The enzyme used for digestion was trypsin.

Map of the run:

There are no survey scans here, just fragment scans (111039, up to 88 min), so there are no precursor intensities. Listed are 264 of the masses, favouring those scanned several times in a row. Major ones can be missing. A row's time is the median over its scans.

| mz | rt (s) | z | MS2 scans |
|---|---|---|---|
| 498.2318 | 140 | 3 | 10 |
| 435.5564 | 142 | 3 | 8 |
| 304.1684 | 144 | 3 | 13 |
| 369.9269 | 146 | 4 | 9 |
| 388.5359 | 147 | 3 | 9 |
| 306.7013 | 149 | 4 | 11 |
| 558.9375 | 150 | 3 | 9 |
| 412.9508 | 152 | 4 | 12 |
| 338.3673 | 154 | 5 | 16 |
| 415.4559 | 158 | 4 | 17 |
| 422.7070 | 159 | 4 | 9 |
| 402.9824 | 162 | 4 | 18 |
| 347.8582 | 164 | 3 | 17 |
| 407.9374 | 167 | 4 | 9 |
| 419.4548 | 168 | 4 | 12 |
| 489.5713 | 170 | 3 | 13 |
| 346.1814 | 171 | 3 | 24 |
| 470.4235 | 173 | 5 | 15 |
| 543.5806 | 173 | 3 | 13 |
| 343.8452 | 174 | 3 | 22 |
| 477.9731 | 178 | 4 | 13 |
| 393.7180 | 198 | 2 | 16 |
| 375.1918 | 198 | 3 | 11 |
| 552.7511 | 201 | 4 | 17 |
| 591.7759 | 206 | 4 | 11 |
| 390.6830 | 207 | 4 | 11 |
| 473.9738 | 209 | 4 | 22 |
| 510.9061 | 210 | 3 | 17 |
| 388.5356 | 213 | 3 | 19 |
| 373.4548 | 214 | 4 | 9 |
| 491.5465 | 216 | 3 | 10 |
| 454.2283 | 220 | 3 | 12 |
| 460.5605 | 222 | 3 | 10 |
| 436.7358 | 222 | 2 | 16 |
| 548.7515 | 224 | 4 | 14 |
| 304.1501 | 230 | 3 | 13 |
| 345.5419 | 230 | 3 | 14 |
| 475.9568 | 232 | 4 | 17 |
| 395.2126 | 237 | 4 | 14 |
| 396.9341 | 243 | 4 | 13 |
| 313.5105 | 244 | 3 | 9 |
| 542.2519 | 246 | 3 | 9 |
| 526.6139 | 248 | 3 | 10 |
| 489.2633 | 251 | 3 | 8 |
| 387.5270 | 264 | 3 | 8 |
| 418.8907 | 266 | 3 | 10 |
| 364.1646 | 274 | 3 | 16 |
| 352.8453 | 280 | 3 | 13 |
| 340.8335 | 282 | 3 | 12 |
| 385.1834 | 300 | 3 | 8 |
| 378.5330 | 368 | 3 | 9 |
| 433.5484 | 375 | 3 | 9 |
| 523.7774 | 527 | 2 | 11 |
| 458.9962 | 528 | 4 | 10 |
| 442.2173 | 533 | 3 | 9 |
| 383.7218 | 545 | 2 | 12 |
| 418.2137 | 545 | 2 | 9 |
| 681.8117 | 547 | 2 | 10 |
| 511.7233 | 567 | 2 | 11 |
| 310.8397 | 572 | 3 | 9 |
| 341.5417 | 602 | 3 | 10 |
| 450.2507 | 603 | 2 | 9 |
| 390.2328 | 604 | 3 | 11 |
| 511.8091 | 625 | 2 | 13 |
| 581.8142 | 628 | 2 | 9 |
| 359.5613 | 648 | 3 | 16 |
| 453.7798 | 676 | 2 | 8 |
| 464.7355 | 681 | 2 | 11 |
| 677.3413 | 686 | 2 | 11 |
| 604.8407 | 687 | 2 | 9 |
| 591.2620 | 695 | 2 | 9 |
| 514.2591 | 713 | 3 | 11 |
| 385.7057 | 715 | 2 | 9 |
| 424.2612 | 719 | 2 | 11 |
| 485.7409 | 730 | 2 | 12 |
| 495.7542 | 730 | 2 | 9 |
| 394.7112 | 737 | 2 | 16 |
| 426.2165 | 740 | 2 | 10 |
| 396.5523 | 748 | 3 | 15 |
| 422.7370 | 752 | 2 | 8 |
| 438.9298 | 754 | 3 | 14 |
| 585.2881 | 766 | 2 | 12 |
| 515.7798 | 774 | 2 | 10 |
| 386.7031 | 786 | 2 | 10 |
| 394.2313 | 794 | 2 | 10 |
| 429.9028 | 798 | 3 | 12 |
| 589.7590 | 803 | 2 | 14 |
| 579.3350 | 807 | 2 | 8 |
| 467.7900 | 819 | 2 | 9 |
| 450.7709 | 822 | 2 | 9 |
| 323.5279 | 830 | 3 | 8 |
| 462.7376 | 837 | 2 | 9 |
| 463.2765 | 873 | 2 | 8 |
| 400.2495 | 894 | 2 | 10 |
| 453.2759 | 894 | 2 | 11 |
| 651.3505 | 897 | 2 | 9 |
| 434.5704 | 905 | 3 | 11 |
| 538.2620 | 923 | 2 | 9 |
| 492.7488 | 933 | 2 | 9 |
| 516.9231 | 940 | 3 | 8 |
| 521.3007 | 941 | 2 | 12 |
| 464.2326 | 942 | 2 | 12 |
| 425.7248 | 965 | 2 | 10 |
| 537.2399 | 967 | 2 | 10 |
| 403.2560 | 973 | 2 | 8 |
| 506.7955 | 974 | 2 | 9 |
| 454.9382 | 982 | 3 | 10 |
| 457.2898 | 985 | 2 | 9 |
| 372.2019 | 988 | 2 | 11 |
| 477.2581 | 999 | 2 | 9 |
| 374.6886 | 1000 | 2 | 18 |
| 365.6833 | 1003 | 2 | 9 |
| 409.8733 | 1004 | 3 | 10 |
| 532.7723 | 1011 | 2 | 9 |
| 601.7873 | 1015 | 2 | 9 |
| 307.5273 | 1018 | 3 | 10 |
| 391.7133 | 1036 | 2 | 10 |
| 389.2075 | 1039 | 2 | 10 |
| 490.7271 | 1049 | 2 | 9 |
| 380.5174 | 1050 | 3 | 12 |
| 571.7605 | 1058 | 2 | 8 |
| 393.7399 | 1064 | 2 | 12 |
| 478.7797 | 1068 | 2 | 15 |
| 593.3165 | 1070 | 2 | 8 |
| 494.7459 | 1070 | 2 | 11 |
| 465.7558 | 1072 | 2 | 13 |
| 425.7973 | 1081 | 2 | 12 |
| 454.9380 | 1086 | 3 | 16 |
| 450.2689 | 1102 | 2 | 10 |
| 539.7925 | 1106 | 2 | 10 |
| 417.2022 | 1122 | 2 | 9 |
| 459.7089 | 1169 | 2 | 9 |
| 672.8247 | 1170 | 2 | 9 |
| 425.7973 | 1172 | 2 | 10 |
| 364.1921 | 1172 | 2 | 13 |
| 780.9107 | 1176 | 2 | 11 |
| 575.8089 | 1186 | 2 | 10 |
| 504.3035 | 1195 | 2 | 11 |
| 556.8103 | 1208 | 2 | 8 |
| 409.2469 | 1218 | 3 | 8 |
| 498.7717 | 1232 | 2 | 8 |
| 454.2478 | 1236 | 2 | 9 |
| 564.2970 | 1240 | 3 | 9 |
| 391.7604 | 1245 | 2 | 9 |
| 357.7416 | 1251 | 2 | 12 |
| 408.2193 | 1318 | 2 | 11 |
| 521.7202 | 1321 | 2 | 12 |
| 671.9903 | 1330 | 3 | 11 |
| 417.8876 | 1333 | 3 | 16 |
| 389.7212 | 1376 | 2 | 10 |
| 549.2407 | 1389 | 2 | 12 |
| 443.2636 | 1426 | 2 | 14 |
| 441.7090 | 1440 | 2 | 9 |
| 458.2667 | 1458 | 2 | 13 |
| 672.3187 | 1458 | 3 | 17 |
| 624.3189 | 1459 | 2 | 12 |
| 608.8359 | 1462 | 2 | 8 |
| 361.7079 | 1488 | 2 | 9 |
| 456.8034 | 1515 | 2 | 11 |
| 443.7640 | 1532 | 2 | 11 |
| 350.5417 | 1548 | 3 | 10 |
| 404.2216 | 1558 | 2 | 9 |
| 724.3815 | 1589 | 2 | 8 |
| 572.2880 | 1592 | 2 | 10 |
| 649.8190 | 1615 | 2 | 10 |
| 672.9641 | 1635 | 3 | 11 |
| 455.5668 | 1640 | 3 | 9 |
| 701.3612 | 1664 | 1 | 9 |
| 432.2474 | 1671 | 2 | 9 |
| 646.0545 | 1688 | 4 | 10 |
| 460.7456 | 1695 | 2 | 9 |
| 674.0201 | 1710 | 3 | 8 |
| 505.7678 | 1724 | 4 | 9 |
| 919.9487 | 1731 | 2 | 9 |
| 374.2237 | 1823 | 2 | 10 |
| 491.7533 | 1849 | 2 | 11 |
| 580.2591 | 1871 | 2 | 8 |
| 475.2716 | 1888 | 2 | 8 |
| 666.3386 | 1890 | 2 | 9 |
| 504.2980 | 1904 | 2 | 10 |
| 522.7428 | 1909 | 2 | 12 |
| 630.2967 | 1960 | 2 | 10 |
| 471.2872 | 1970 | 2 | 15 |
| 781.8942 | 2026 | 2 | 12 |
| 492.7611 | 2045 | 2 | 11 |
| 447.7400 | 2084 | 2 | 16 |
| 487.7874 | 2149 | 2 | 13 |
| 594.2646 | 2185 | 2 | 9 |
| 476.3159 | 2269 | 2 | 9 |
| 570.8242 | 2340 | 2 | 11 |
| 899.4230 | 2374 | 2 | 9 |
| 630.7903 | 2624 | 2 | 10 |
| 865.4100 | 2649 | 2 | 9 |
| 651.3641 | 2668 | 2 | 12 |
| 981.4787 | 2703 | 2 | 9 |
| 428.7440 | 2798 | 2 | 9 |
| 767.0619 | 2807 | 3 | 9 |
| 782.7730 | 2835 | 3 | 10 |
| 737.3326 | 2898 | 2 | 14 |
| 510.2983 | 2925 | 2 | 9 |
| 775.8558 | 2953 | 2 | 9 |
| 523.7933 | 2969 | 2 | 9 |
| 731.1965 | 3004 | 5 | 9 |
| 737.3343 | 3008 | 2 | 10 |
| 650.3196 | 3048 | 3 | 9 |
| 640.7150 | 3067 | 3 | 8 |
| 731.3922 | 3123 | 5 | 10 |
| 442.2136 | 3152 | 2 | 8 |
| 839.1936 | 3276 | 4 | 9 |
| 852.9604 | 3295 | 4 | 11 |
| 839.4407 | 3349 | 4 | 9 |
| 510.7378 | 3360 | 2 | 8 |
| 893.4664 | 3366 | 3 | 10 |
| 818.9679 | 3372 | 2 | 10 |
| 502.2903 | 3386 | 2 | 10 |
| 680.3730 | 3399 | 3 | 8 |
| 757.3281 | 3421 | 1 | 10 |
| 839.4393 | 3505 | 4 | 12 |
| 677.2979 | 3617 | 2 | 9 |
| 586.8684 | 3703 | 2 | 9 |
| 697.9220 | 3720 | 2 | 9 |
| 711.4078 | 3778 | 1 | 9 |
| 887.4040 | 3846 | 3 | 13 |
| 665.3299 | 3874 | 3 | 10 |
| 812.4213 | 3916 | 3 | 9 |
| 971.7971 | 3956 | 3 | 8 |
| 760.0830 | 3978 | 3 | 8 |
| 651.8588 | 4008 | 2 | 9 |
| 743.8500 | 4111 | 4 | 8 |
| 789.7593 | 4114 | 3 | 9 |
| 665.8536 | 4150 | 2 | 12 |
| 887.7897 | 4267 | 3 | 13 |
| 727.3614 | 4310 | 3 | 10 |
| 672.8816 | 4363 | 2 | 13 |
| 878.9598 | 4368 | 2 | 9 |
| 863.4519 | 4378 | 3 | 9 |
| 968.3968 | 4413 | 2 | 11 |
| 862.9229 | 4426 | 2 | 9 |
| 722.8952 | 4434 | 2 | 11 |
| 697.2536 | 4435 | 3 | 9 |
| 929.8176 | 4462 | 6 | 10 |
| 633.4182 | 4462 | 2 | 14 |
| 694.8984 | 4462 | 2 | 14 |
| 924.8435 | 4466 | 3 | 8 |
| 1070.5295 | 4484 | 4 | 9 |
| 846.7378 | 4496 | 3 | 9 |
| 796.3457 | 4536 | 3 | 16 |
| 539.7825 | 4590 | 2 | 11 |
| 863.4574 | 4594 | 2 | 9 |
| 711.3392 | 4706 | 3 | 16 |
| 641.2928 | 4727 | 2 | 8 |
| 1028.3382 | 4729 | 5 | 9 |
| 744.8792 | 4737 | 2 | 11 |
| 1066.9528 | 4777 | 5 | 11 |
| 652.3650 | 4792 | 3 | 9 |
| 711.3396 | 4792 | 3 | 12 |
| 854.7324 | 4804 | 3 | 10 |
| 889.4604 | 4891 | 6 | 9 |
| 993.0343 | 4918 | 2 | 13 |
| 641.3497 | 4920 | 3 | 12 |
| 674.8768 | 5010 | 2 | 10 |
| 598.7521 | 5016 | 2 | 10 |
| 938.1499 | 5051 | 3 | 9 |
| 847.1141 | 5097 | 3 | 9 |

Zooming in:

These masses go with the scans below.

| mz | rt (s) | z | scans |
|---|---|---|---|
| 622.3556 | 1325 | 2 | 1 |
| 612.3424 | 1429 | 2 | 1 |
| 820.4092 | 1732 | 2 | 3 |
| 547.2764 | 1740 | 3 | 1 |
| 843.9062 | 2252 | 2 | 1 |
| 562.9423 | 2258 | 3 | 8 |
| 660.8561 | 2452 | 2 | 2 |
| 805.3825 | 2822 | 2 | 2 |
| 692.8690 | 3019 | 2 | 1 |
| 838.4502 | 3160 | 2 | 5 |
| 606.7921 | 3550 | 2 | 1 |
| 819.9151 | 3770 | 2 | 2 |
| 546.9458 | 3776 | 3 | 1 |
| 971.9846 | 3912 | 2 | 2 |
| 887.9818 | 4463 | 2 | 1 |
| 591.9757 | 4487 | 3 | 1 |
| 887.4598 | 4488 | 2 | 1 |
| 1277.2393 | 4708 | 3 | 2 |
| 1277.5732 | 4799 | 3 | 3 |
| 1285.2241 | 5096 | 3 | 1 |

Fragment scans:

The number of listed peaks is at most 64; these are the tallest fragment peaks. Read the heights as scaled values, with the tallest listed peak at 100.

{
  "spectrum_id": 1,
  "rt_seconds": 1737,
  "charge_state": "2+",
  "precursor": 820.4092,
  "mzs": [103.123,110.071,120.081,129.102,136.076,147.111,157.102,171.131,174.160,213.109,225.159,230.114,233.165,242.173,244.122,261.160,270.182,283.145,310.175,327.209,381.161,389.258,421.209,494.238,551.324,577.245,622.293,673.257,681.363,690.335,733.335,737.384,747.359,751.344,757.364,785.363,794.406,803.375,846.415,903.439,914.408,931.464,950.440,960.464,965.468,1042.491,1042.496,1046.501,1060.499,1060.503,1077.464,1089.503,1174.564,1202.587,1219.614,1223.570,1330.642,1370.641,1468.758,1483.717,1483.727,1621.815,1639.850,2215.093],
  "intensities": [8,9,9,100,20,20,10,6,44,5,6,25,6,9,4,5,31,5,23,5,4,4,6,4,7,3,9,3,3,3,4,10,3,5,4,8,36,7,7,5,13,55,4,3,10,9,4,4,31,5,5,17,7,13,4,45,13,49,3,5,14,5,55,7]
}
Candidate peptides:
1. GVIFYEHGGELQYK (confidence 0.99)
Assignments:
a2: 129.10
y8: 931.46
y11: 1370.64
y10: 1223.57
y7: 794.41
b3: 270.18
y2: 310.18
y1: 147.11
imm Y: 136.08
b10: 1089.50
b11: 1202.59
b12: 1330.64
y6: 737.38
imm H: 110.07
imm F: 120.08
y4: 551.32
b7: 846.42
y3-17: 421.21
int. IF-28: 233.17
int. IF: 261.16
y12: 1483.72
b8: 903.44
y9: 1060.50
y9-18: 1042.50
int. FYEH: 577.25
b13^2: 747.36
b9: 960.46

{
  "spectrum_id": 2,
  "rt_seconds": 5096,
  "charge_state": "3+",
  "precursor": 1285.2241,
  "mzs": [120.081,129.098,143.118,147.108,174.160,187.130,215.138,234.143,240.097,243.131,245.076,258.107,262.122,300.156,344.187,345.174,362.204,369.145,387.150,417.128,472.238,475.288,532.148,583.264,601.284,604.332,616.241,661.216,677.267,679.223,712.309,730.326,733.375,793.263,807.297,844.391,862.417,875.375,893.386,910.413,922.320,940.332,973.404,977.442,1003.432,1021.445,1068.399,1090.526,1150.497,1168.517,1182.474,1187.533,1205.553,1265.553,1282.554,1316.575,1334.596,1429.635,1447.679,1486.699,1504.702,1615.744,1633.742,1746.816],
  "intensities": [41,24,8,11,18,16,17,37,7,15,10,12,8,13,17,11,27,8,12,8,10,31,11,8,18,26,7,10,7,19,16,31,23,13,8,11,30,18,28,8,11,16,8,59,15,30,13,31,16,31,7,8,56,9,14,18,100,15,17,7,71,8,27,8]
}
Candidate peptides:
1. TLEQEEYQFNFDGDEDFLEGIEDLDEEELQSK (confidence 0.99)
Assignments:
y11: 1334.60
y13: 1504.70
y8: 977.44
y10: 1205.55
imm F: 120.08
y2: 234.14
b6: 730.33
b9: 1168.52
y9: 1090.53
y4: 475.29
b8: 1021.45
y7: 862.42
b7: 893.39
y14: 1633.74
y3: 362.20
y5: 604.33
y6: 733.38
b5: 601.28
y11-18: 1316.58
b7-18: 875.38
b3: 344.19
b2: 215.14
y12: 1447.68
b9-18: 1150.50
b6-18: 712.31
b8-18: 1003.43
b11: 1429.64
b10: 1282.55
int. LEG: 300.16
int. EQE: 387.15
int. EQ: 258.11
y3-17: 345.17
int. DE: 245.08
b4: 472.24
y10-18: 1187.53
y14-18: 1615.74
y15: 1746.82
b5-18: 583.26
int. DGDE: 417.13
int. EQ-18: 240.10
y13-18: 1486.70

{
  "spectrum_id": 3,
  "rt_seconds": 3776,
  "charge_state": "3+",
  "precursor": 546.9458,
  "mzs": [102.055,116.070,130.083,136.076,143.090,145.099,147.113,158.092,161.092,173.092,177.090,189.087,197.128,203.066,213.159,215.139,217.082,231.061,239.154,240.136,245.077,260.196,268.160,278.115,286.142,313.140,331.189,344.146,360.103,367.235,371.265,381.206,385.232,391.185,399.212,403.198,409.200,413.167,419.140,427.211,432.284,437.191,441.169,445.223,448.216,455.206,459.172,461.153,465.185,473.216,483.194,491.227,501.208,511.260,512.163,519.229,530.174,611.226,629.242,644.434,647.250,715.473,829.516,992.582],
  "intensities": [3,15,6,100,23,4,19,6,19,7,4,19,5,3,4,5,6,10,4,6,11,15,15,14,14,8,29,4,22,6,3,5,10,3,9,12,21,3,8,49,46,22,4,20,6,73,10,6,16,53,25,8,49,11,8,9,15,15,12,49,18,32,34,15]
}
Candidate peptides:
1. STDDEVYNAVITALK (confidence 0.99)
Assignments:
imm Y: 136.08
y6: 644.43
y4: 432.28
y8: 829.52
y7: 715.47
int. DDE: 360.10
b2: 189.09
y1: 147.11
a2: 161.09
b6: 647.25
b5-18: 530.17
y9: 992.58
y2: 260.20
b6-18: 629.24
int. DDEV: 459.17
b4: 419.14
int. VYNA: 448.22
int. TDDE: 461.15
int. DEV: 344.15
imm E: 102.06

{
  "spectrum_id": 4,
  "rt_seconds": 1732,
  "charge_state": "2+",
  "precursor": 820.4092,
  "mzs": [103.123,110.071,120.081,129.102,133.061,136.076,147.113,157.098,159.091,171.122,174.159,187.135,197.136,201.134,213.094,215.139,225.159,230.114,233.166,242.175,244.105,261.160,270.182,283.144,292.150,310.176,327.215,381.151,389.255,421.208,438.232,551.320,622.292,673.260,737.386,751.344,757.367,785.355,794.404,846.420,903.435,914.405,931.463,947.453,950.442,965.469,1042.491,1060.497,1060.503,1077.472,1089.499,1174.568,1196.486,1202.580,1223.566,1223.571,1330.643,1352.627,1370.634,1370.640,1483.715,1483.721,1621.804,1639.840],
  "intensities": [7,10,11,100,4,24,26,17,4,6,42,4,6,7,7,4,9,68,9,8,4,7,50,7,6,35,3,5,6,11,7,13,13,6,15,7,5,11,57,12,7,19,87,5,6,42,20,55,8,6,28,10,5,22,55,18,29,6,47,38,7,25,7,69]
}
The same precursor as scan 1 and at about the same time. Recurring here: scan 1's y4, y6, y7, y8, y9, y10, y11 and y12.
Candidate peptides:
1. GVIFYEHGGELQYK (confidence 0.99)
Assignments:
a2: 129.10
y8: 931.46
y7: 794.40
b3: 270.18
y11: 1370.64
y2: 310.18
b12: 1330.64
b10: 1089.50
y1: 147.11
y12: 1483.72
imm Y: 136.08
b11: 1202.58
y9-18: 1042.49
y10: 1223.57
b2: 157.10
y6: 737.39
y4: 551.32
b7: 846.42
imm F: 120.08
y3-17: 421.21
imm H: 110.07
int. IF-28: 233.17
y9: 1060.50
y3: 438.23
b8: 903.44
int. IF: 261.16
y11-18: 1352.63
int. EHGG: 381.15

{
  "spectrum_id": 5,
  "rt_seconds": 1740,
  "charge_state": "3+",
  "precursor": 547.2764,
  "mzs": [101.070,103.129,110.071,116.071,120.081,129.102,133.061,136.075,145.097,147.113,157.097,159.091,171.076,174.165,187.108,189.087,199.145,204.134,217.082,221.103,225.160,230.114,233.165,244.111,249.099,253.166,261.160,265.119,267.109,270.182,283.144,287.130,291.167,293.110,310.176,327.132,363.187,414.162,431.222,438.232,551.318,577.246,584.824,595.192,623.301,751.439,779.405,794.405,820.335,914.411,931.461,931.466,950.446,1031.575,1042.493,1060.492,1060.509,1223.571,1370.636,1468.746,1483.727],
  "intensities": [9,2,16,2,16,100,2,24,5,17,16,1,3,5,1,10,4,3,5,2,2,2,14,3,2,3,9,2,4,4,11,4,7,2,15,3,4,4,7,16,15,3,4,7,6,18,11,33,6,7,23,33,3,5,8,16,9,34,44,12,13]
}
The same neutral mass as scan 1, in a different charge state and at about the same time. Recurring here: scan 1's y2, y4, y7, y8, y9, y10, y11 and y12.
Candidate peptides:
1. GVIFYEHGGELQYK (confidence 0.99)
Assignments:
a2: 129.10
y11: 1370.64
y10: 1223.57
y8: 931.47
y7: 794.41
imm Y: 136.08
y1: 147.11
imm H: 110.07
b2: 157.10
y3: 438.23
imm F: 120.08
y4: 551.32
y2: 310.18
int. IF-28: 233.17
y12: 1483.73
imm Q: 101.07
y9: 1060.51
int. IF: 261.16
y9-18: 1042.49
b3: 270.18
int. EH: 267.11
int. EH-18: 249.10

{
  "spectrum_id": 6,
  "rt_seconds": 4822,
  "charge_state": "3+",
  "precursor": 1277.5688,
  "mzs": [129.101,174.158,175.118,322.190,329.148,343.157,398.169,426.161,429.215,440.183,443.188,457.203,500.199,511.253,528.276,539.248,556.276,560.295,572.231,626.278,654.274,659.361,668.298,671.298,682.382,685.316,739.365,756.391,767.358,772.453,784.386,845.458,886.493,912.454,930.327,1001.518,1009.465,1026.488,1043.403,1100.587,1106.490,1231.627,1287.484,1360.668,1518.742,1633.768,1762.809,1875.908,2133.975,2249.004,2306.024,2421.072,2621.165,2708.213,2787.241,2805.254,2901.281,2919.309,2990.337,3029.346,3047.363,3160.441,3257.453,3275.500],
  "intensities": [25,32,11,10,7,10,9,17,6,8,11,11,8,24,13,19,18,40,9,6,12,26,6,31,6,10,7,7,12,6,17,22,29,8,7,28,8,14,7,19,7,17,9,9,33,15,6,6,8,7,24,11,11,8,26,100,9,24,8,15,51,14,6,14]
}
Candidate peptides:
1. VGGDNIDIGANPSAEDGDEELEDGTEMVN(deam)NIVHTFR (confidence 0.98)
Assignments:
y25: 2805.25
y28: 3047.36
y4: 560.30
y13: 1518.74
b7: 671.30
y7: 886.49
y8: 1001.52
y25-18: 2787.24
y5: 659.36
a2: 129.10
y26: 2919.31
y20: 2306.02
b6-17: 539.25
y9: 1100.59
b6: 556.28
b8: 784.39
b5-17: 426.16
y10: 1231.63
y14: 1633.77
y28-18: 3029.35
b11: 1026.49
y29: 3160.44
a6: 528.28
b8-17: 767.36
b7-17: 654.27
y21: 2421.07
y1: 175.12
b5: 443.19
y23: 2621.17
y2: 322.19
y11: 1360.67
y26-18: 2901.28
b10: 912.45
b11-17: 1009.47
int. PSAED: 500.20
y24: 2708.21
y18: 2133.98
y27: 2990.34
b4: 329.15
a8: 756.39
y19: 2249.00
b12-17: 1106.49
y6: 772.45
y30-18: 3257.45
y16: 1875.91
y15: 1762.81

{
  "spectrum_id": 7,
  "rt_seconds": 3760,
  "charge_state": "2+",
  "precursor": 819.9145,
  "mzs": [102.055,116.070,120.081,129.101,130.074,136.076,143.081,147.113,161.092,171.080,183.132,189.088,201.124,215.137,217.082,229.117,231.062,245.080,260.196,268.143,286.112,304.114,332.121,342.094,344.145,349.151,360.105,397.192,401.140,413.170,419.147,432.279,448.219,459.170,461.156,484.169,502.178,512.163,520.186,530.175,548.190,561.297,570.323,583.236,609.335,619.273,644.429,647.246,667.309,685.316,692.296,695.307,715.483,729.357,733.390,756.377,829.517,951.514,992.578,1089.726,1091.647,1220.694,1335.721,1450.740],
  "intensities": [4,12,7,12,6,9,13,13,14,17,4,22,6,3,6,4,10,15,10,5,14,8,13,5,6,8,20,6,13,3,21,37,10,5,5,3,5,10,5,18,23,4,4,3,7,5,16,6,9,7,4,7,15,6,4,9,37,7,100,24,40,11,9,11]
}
Same neutral mass as scan 3, at another charge and at about the same time. Shared peaks include that scan's b6, y1, y2, y4, y6, y7, y8 and y9.
Candidate peptides:
1. STDDEVYNAVITALK (confidence 0.99)
Assignments:
y9: 992.58
y10: 1091.65
y8: 829.52
y4: 432.28
b5: 548.19
b2: 189.09
b4: 419.15
int. DDE: 360.11
b5-18: 530.18
y6: 644.43
y7: 715.48
a2: 161.09
y1: 147.11
y1-18: 129.10
y11: 1220.69
y13: 1450.74
int. VYNA: 448.22
y2: 260.20
int. DD: 231.06
imm Y: 136.08
y12: 1335.72
int. YNA: 349.15
b3: 304.11
int. TD: 217.08
int. DEV: 344.15
b6: 647.25
int. EV-28: 201.12
int. DDEV: 459.17
a5: 520.19
int. DDE-18: 342.09
int. EV: 229.12
imm E: 102.06
int. IT: 215.14

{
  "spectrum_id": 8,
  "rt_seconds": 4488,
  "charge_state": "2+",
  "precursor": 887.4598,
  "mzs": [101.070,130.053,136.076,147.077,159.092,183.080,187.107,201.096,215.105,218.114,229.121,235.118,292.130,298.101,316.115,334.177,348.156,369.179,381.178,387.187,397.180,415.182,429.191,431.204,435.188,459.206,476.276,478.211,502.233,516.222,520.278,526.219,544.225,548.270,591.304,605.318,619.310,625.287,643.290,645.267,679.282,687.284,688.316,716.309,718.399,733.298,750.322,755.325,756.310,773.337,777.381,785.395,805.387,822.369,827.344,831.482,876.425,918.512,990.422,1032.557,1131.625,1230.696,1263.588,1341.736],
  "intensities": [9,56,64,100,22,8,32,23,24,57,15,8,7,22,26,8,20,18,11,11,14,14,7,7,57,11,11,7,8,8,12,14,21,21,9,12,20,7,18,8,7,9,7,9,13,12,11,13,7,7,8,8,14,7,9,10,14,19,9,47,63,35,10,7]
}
Candidate peptides:
1. EADVEVVNSLLEEVTK (confidence 0.99)
Assignments:
y10: 1131.63
y9: 1032.56
y11: 1230.70
b3: 316.12
b3-18: 298.10
b5: 544.23
y8: 918.51
b6: 643.29
b5-18: 526.22
b4: 415.18
y6: 718.40
y5: 605.32
a4: 387.19
y4: 476.28
int. EEVT: 459.21
y7: 831.48
b2-18: 183.08
y12-18: 1341.74
b6-18: 625.29

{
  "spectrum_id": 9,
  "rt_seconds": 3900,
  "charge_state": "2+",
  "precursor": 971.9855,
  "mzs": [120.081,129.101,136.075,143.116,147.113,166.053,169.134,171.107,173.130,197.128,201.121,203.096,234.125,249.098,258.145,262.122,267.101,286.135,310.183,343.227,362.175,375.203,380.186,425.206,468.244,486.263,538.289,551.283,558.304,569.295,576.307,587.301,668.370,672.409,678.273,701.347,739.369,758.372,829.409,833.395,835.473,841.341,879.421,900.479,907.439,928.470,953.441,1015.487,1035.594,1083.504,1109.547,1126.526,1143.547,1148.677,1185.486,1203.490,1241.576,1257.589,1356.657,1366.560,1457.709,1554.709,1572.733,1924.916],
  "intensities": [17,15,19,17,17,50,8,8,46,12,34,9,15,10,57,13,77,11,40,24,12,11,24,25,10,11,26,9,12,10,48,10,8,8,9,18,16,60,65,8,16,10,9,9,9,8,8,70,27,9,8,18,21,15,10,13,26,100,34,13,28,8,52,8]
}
Candidate peptides:
1. SLGIDTVNQWAGYLDYK (confidence 0.99)
Assignments:
y10: 1257.59
y8: 1015.49
y7: 829.41
y6: 758.37
b3: 258.15
y13: 1572.73
a2: 173.13
b2: 201.12
y11: 1356.66
y12: 1457.71
y4: 538.29
y3: 425.21
y9: 1143.55
imm Y: 136.08
y9-17: 1126.53
y5: 701.35
y1: 147.11
y1-18: 129.10
b5-18: 468.24
b6-18: 569.30
b6: 587.30
a9: 900.48
y13-18: 1554.71
b9: 928.47

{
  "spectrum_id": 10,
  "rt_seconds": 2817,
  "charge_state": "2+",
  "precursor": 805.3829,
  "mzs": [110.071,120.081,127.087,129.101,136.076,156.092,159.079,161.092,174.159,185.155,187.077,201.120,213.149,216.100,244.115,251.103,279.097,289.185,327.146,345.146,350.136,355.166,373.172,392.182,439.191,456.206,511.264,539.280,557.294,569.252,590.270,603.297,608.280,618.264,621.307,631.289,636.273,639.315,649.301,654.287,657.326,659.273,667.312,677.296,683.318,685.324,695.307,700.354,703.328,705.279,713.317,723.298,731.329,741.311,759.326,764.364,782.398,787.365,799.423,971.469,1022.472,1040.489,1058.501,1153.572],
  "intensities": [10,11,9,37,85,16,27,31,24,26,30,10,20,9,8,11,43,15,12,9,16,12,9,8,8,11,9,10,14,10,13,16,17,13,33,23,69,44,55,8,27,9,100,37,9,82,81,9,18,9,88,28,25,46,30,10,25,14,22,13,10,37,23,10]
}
Candidate peptides:
1. VLENTEIGDSIYDAA (confidence 0.90)
Assignments:
imm Y: 136.08
b10-18: 1040.49
y2: 161.09
b7-17: 782.40
b10: 1058.50
b7: 799.42
b5: 557.29
b9: 971.47
b5-18: 539.28
b11-18: 1153.57

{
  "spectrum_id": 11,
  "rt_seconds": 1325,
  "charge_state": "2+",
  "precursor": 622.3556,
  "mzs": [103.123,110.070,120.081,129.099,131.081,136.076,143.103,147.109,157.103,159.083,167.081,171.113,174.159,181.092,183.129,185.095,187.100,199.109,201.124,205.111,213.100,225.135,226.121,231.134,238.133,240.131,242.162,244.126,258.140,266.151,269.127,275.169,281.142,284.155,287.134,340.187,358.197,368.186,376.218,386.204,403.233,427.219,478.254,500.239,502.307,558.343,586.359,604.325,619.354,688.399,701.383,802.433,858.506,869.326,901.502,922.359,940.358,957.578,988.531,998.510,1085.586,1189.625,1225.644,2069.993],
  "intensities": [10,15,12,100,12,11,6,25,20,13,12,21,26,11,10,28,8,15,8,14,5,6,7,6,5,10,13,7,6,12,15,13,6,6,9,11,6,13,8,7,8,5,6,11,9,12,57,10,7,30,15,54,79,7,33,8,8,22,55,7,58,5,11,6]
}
Candidate peptides:
1. GAGTVGLSVVQGAK (confidence 0.90)
Assignments:
y9: 858.51
y7: 688.40
y10: 957.58
b4-18: 269.13
b5-18: 368.19
y3: 275.17
b4: 287.13
y5: 502.31
y2-17: 201.12
y4: 403.23
b5: 386.20
y3-17: 258.14

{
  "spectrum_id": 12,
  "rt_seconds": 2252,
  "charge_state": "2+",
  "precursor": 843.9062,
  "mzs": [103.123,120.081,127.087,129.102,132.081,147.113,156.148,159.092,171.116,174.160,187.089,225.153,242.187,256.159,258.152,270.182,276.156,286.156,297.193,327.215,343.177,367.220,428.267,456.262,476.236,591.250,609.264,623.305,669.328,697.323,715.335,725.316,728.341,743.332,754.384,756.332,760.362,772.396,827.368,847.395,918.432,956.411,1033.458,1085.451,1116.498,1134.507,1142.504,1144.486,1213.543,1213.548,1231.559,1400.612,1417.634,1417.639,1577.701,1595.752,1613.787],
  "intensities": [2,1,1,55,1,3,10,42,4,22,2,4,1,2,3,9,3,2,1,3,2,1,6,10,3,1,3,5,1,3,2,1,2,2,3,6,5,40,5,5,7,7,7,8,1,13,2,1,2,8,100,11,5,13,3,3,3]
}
Candidate peptides:
1. LGVWPTDASHFAEEK (confidence 0.99)
Assignments:
y11: 1231.56
y1-18: 129.10
imm W: 159.09
y12: 1417.64
y10: 1134.51
y12-17: 1400.61
b4: 456.26
b3: 270.18
y11-18: 1213.55
y8: 918.43
y9: 1033.46
a4: 428.27
y6: 760.36
y7: 847.40
y5: 623.31
y1: 147.11
int. PTDASH: 609.26
y2: 276.16
y4: 476.24
int. VW: 286.16
int. GVW: 343.18
y6-17: 743.33
a3: 242.19
y10-18: 1116.50
imm F: 120.08

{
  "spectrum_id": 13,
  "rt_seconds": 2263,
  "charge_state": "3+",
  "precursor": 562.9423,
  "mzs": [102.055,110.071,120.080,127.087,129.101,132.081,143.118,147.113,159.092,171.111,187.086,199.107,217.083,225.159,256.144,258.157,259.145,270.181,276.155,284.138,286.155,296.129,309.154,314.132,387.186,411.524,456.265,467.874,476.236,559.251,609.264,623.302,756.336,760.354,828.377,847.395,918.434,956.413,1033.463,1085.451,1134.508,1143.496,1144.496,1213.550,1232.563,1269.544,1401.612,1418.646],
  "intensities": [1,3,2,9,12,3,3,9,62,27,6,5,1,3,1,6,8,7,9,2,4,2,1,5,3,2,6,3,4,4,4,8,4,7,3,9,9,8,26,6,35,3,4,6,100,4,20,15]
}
The same neutral mass as scan 12, at another charge and at about the same time. The peaks in common include that scan's y2, y4, y5, y6, y7, y8, y9 and y10.
Candidate peptides:
1. LGVWPTDASHFAEEK (confidence 0.99)
Assignments:
imm W: 159.09
y10: 1134.51
b2: 171.11
y9: 1033.46
y1-18: 129.10
y1: 147.11
y8: 918.43
y7: 847.40
y2: 276.16
y5: 623.30
y6: 760.35
b3: 270.18
y11-18: 1213.55
b4: 456.27
int. PTD: 314.13
int. PT: 199.11
int. VW: 286.16
int. PTDASH: 609.26
y10-17^2: 559.25
y4: 476.24
y3-18: 387.19
a2: 143.12
imm H: 110.07
imm F: 120.08
int. WP: 284.14
int. WP-28: 256.14
int. TD: 217.08
imm E: 102.06

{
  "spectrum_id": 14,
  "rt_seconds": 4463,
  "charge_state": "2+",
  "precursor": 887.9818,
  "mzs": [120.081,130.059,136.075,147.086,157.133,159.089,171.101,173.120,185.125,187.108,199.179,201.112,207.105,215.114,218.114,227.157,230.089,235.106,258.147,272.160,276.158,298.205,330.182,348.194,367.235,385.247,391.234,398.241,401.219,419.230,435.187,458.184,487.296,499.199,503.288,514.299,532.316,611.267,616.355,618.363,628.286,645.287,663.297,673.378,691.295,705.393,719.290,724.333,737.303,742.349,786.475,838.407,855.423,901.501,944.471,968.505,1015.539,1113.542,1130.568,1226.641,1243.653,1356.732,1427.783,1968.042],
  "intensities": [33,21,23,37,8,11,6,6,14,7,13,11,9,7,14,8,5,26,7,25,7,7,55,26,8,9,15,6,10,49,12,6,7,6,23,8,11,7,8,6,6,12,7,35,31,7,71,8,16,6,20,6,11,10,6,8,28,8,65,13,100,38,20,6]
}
Candidate peptides:
1. FSLAIIDNDLGLNIEK (confidence 0.99)
Assignments:
y11: 1243.65
y10: 1130.57
b3-18: 330.18
b4: 419.23
y12: 1356.73
y6: 673.38
imm F: 120.08
y9: 1015.54
b3: 348.19
b2: 235.11
int. SLA: 272.16
y4: 503.29
y7: 786.48
y13: 1427.78
a4: 391.23
y11-17: 1226.64
b5: 532.32
y8: 901.50
b4-18: 401.22
int. SLAI: 385.25
b5-18: 514.30
y10-17: 1113.54
y5: 616.36
y2: 276.16
y2-18: 258.15
y13-18^2: 705.39
int. LGLN: 398.24

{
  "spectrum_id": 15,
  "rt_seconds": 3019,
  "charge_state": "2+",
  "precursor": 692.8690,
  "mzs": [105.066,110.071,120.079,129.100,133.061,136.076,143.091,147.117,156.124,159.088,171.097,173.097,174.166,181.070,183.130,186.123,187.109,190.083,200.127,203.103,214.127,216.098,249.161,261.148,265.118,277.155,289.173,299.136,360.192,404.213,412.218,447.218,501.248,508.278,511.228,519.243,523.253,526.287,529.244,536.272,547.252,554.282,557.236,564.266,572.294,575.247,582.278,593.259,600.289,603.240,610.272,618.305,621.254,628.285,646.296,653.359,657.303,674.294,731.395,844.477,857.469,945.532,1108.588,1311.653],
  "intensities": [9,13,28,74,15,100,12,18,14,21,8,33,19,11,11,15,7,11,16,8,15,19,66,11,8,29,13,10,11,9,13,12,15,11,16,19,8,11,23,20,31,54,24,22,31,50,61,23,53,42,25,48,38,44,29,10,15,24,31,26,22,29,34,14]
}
Candidate peptides:
1. YLYTLIVN(deam)DAAK (confidence 0.99)
Assignments:
imm Y: 136.08
a2: 249.16
y6-18: 600.29
y6: 618.31
y10: 1108.59
y7: 731.40
b2: 277.16
y9: 945.53
y8: 844.48
y5: 519.24
a3: 412.22
y4: 404.21
b4-18: 523.25

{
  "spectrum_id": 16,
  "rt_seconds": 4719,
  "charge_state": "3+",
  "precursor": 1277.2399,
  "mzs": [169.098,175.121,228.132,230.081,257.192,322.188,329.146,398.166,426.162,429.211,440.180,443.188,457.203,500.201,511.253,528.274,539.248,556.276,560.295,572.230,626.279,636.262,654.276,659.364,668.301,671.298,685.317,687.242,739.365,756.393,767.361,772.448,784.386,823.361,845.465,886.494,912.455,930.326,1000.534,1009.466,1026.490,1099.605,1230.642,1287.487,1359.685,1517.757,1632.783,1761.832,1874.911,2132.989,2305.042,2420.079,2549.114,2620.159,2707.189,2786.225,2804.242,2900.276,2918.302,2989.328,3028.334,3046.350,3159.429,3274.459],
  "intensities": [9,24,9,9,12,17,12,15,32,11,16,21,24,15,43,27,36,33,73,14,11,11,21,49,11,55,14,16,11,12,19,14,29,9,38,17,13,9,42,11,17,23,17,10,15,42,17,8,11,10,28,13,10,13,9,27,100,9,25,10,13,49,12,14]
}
Relative to scan 6, this peptide measures about 0.99 Da lighter. Recurring here: scan 6's b10, b11, y1, y2, y4, y5, y6 and y7. Moved by the same mass: scan 6's y8 to 1000.53, y9 to 1099.61, y10 to 1230.64, y11 to 1359.69, y13 to 1517.76.
Candidate peptides:
1. VGGDNIDIGANPSAEDGDEELEDGTEMVNNIVHTFR (confidence 0.99)
Assignments:
y25: 2804.24
y4: 560.30
b7: 671.30
y5: 659.36
y28: 3046.35
y13: 1517.76
y8: 1000.53
b6-17: 539.25
b6: 556.28
b5-17: 426.16
b8: 784.39
y20: 2305.04
y25-18: 2786.23
y26: 2918.30
y1: 175.12
y9: 1099.61
b5: 443.19
b7-17: 654.28
b8-17: 767.36
b11: 1026.49
y2: 322.19
y10: 1230.64
y14: 1632.78
y7: 886.49
y11: 1359.69
int. PSAED: 500.20
y30: 3274.46
y6: 772.45
y28-18: 3028.33
y21: 2420.08
b10: 912.46
y23: 2620.16
b4: 329.15
a8: 756.39
y29: 3159.43
b11-17: 1009.47
y16: 1874.91
y22: 2549.11
y18: 2132.99
y27: 2989.33
y26-18: 2900.28
y24: 2707.19
y15: 1761.83

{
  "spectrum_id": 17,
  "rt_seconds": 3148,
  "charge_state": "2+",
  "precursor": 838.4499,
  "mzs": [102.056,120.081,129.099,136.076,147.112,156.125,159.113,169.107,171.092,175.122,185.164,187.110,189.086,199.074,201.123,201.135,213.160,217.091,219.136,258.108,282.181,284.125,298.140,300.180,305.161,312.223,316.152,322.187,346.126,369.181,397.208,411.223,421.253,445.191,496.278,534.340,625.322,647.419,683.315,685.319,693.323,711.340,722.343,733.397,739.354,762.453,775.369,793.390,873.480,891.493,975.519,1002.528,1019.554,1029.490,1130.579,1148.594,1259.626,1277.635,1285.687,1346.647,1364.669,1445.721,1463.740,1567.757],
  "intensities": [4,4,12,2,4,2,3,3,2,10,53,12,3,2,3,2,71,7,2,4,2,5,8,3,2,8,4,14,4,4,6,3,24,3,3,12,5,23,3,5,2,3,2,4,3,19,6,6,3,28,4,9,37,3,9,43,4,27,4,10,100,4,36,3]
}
Candidate peptides:
1. VLVSEEQEDLIVFR (confidence 0.99)
Assignments:
y11: 1364.67
b2: 213.16
a2: 185.16
y9: 1148.59
y8: 1019.55
y12: 1463.74
y7: 891.49
y10: 1277.64
y3: 421.25
y5: 647.42
y6: 762.45
y2: 322.19
y4: 534.34
y1: 175.12
y11-18: 1346.65
y8-17: 1002.53
y9-18: 1130.58
int. VSE-18: 298.14
b3: 312.22
y10-18: 1259.63
int. SEE: 346.13
imm E: 102.06
int. VSE: 316.15
y12-18: 1445.72
imm F: 120.08
int. EQ: 258.11
int. VSEE: 445.19
y7-18: 873.48
y2-17: 305.16

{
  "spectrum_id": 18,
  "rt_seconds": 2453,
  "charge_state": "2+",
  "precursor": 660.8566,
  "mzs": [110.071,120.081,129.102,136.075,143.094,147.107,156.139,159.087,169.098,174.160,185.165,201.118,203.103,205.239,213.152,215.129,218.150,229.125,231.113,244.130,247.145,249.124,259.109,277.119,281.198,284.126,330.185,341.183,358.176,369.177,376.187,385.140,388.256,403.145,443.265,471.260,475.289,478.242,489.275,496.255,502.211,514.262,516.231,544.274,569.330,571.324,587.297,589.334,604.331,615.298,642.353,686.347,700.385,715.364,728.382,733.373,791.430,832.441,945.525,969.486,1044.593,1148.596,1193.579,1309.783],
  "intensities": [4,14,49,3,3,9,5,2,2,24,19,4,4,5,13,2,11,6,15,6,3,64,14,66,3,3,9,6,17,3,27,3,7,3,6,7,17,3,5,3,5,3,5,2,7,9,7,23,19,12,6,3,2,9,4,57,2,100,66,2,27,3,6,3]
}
Candidate peptides:
1. EFVIVEESGIAK (confidence 0.99)
Assignments:
y8: 832.44
y9: 945.53
b2: 277.12
a2: 249.12
y7: 733.37
y1-18: 129.10
b3: 376.19
y10: 1044.59
y6: 604.33
y5: 475.29
b3-18: 358.18
imm F: 120.08
b2-18: 259.11
y2: 218.15
y7-18: 715.36
y4: 388.26
b4-18: 471.26
b4: 489.28
int. EESG: 403.15
int. FV: 247.15

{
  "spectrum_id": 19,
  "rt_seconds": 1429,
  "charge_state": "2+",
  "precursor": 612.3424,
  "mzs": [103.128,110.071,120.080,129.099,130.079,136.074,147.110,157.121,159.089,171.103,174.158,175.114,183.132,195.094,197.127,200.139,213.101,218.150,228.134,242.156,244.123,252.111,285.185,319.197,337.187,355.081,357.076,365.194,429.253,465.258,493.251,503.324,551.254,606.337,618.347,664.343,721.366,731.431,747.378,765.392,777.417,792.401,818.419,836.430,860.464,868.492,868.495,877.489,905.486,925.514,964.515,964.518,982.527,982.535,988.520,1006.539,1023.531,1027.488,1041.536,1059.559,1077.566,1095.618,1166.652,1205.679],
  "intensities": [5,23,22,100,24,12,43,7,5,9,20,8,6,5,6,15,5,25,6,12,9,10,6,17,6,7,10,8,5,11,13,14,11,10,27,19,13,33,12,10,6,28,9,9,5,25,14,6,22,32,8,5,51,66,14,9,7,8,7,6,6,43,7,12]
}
Candidate peptides:
1. GAIGGHIDALTAK (confidence 0.99)
Assignments:
y10: 982.54
y1: 147.11
y11: 1095.62
y7: 731.43
y9: 925.51
b9: 792.40
y6: 618.35
y8: 868.49
y2: 218.15
imm H: 110.07
b10: 905.49
y3: 319.20
y2-18: 200.14
b11-18: 988.52
y5: 503.32
b6: 493.25
b8: 721.37
a6: 465.26
int. GGH: 252.11
b7: 606.34
b11: 1006.54
int. IGGH: 365.19
y12: 1166.65
a10: 877.49
b12: 1077.57
b12-18: 1059.56
int. IGG: 228.13
y10-18: 964.52

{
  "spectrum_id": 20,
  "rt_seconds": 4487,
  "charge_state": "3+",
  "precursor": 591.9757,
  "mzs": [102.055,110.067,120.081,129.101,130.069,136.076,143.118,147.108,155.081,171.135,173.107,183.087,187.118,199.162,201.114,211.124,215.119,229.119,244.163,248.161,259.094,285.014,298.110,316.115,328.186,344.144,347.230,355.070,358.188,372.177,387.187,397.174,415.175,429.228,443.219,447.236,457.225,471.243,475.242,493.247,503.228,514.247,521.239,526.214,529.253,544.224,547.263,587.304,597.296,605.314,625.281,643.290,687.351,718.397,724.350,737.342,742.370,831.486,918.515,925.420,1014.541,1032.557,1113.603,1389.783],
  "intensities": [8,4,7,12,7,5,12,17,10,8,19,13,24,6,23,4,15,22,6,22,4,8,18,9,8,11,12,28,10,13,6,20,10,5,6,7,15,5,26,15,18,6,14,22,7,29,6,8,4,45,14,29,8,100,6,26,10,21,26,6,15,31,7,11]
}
The same neutral mass as scan 8, at another charge and at about the same time. Recurring here: that scan's b3, b5, b6, y5, y6, y7, y8 and y9.
Candidate peptides:
1. EADVEVVNSLLEEVTK (confidence 0.99)
Assignments:
y6: 718.40
y5: 605.31
y9: 1032.56
b6: 643.29
b5: 544.22
y8: 918.52
int. VE: 229.12
b5-18: 526.21
y2: 248.16
y7: 831.49
b4-18: 397.17
y9-18: 1014.54
b6-18: 625.28
int. LEE: 372.18
y3: 347.23
int. DVE: 344.14
b7: 742.37
b3: 316.12
int. VEV: 328.19
a1: 102.06
y5-18: 587.30
y10-18: 1113.60
b7-18: 724.35
b9-18: 925.42
int. LEEV: 471.24
int. EE: 259.09

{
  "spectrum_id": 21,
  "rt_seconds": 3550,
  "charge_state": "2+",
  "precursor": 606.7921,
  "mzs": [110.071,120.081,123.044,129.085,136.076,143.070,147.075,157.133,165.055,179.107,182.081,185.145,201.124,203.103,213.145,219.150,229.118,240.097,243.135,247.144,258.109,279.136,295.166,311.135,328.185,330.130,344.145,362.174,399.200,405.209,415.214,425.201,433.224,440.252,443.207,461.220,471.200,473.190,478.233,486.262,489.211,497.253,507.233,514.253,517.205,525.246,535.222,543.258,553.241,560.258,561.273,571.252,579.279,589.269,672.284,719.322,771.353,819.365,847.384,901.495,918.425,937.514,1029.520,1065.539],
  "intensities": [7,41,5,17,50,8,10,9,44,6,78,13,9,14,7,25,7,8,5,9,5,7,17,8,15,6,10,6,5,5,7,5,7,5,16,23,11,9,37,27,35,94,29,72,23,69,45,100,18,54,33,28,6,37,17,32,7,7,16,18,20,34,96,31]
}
Candidate peptides:
1. FVDDLEQALY (confidence 0.85)
Assignments:
y1: 182.08
imm Y: 136.08
imm F: 120.08
b6: 719.32
a2: 219.15
b8: 918.43
y2: 295.17
b7: 847.38
b2: 247.14
b3: 362.17

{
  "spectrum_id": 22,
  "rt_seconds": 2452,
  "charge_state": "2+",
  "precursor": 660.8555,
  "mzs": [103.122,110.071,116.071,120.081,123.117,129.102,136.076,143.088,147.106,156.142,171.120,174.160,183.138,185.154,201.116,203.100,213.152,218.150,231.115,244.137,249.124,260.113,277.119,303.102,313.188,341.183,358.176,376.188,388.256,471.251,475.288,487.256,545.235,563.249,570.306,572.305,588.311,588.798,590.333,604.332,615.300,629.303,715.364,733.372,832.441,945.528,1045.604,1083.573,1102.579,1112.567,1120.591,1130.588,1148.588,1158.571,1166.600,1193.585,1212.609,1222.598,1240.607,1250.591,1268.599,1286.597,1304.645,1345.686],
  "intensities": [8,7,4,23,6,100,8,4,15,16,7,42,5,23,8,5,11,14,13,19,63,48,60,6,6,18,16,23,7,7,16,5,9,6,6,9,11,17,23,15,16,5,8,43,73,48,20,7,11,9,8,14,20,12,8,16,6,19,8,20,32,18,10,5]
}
Same precursor as scan 18 and at about the same time. Shared peaks include that scan's b3, y2, y4, y5, y6, y7, y8 and y9.
Candidate peptides:
1. EFVIVEESGIAK (confidence 0.99)
Assignments:
y1-18: 129.10
y8: 832.44
a2: 249.12
b2: 277.12
y9: 945.53
y7: 733.37
b3: 376.19
imm F: 120.08
b3-18: 358.18
y5: 475.29
y6: 604.33
y2: 218.15
y7-18: 715.36
y4: 388.26

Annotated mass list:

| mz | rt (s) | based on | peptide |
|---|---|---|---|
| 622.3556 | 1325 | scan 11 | GAGTVGLSVVQGAK |
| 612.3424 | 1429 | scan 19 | GAIGGHIDALTAK |
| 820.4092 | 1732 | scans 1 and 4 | GVIFYEHGGELQYK |
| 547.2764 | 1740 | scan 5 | GVIFYEHGGELQYK |
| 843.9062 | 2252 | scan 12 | LGVWPTDASHFAEEK |
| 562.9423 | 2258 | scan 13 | LGVWPTDASHFAEEK |
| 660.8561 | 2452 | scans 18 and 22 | EFVIVEESGIAK |
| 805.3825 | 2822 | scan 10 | VLENTEIGDSIYDAA |
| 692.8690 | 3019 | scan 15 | YLYTLIVN(deam)DAAK |
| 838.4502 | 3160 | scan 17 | VLVSEEQEDLIVFR |
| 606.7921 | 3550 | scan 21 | FVDDLEQALY |
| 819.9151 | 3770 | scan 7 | STDDEVYNAVITALK |
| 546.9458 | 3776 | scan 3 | STDDEVYNAVITALK |
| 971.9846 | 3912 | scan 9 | SLGIDTVNQWAGYLDYK |
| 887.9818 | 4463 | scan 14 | FSLAIIDNDLGLNIEK |
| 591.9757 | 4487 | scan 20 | EADVEVVNSLLEEVTK |
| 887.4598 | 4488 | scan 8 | EADVEVVNSLLEEVTK |
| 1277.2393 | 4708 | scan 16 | VGGDNIDIGANPSAEDGDEELEDGTEMVNNIVHTFR |
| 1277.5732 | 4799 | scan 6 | VGGDNIDIGANPSAEDGDEELEDGTEMVN(deam)NIVHTFR |
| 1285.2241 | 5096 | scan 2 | TLEQEEYQFNFDGDEDFLEGIEDLDEEELQSK |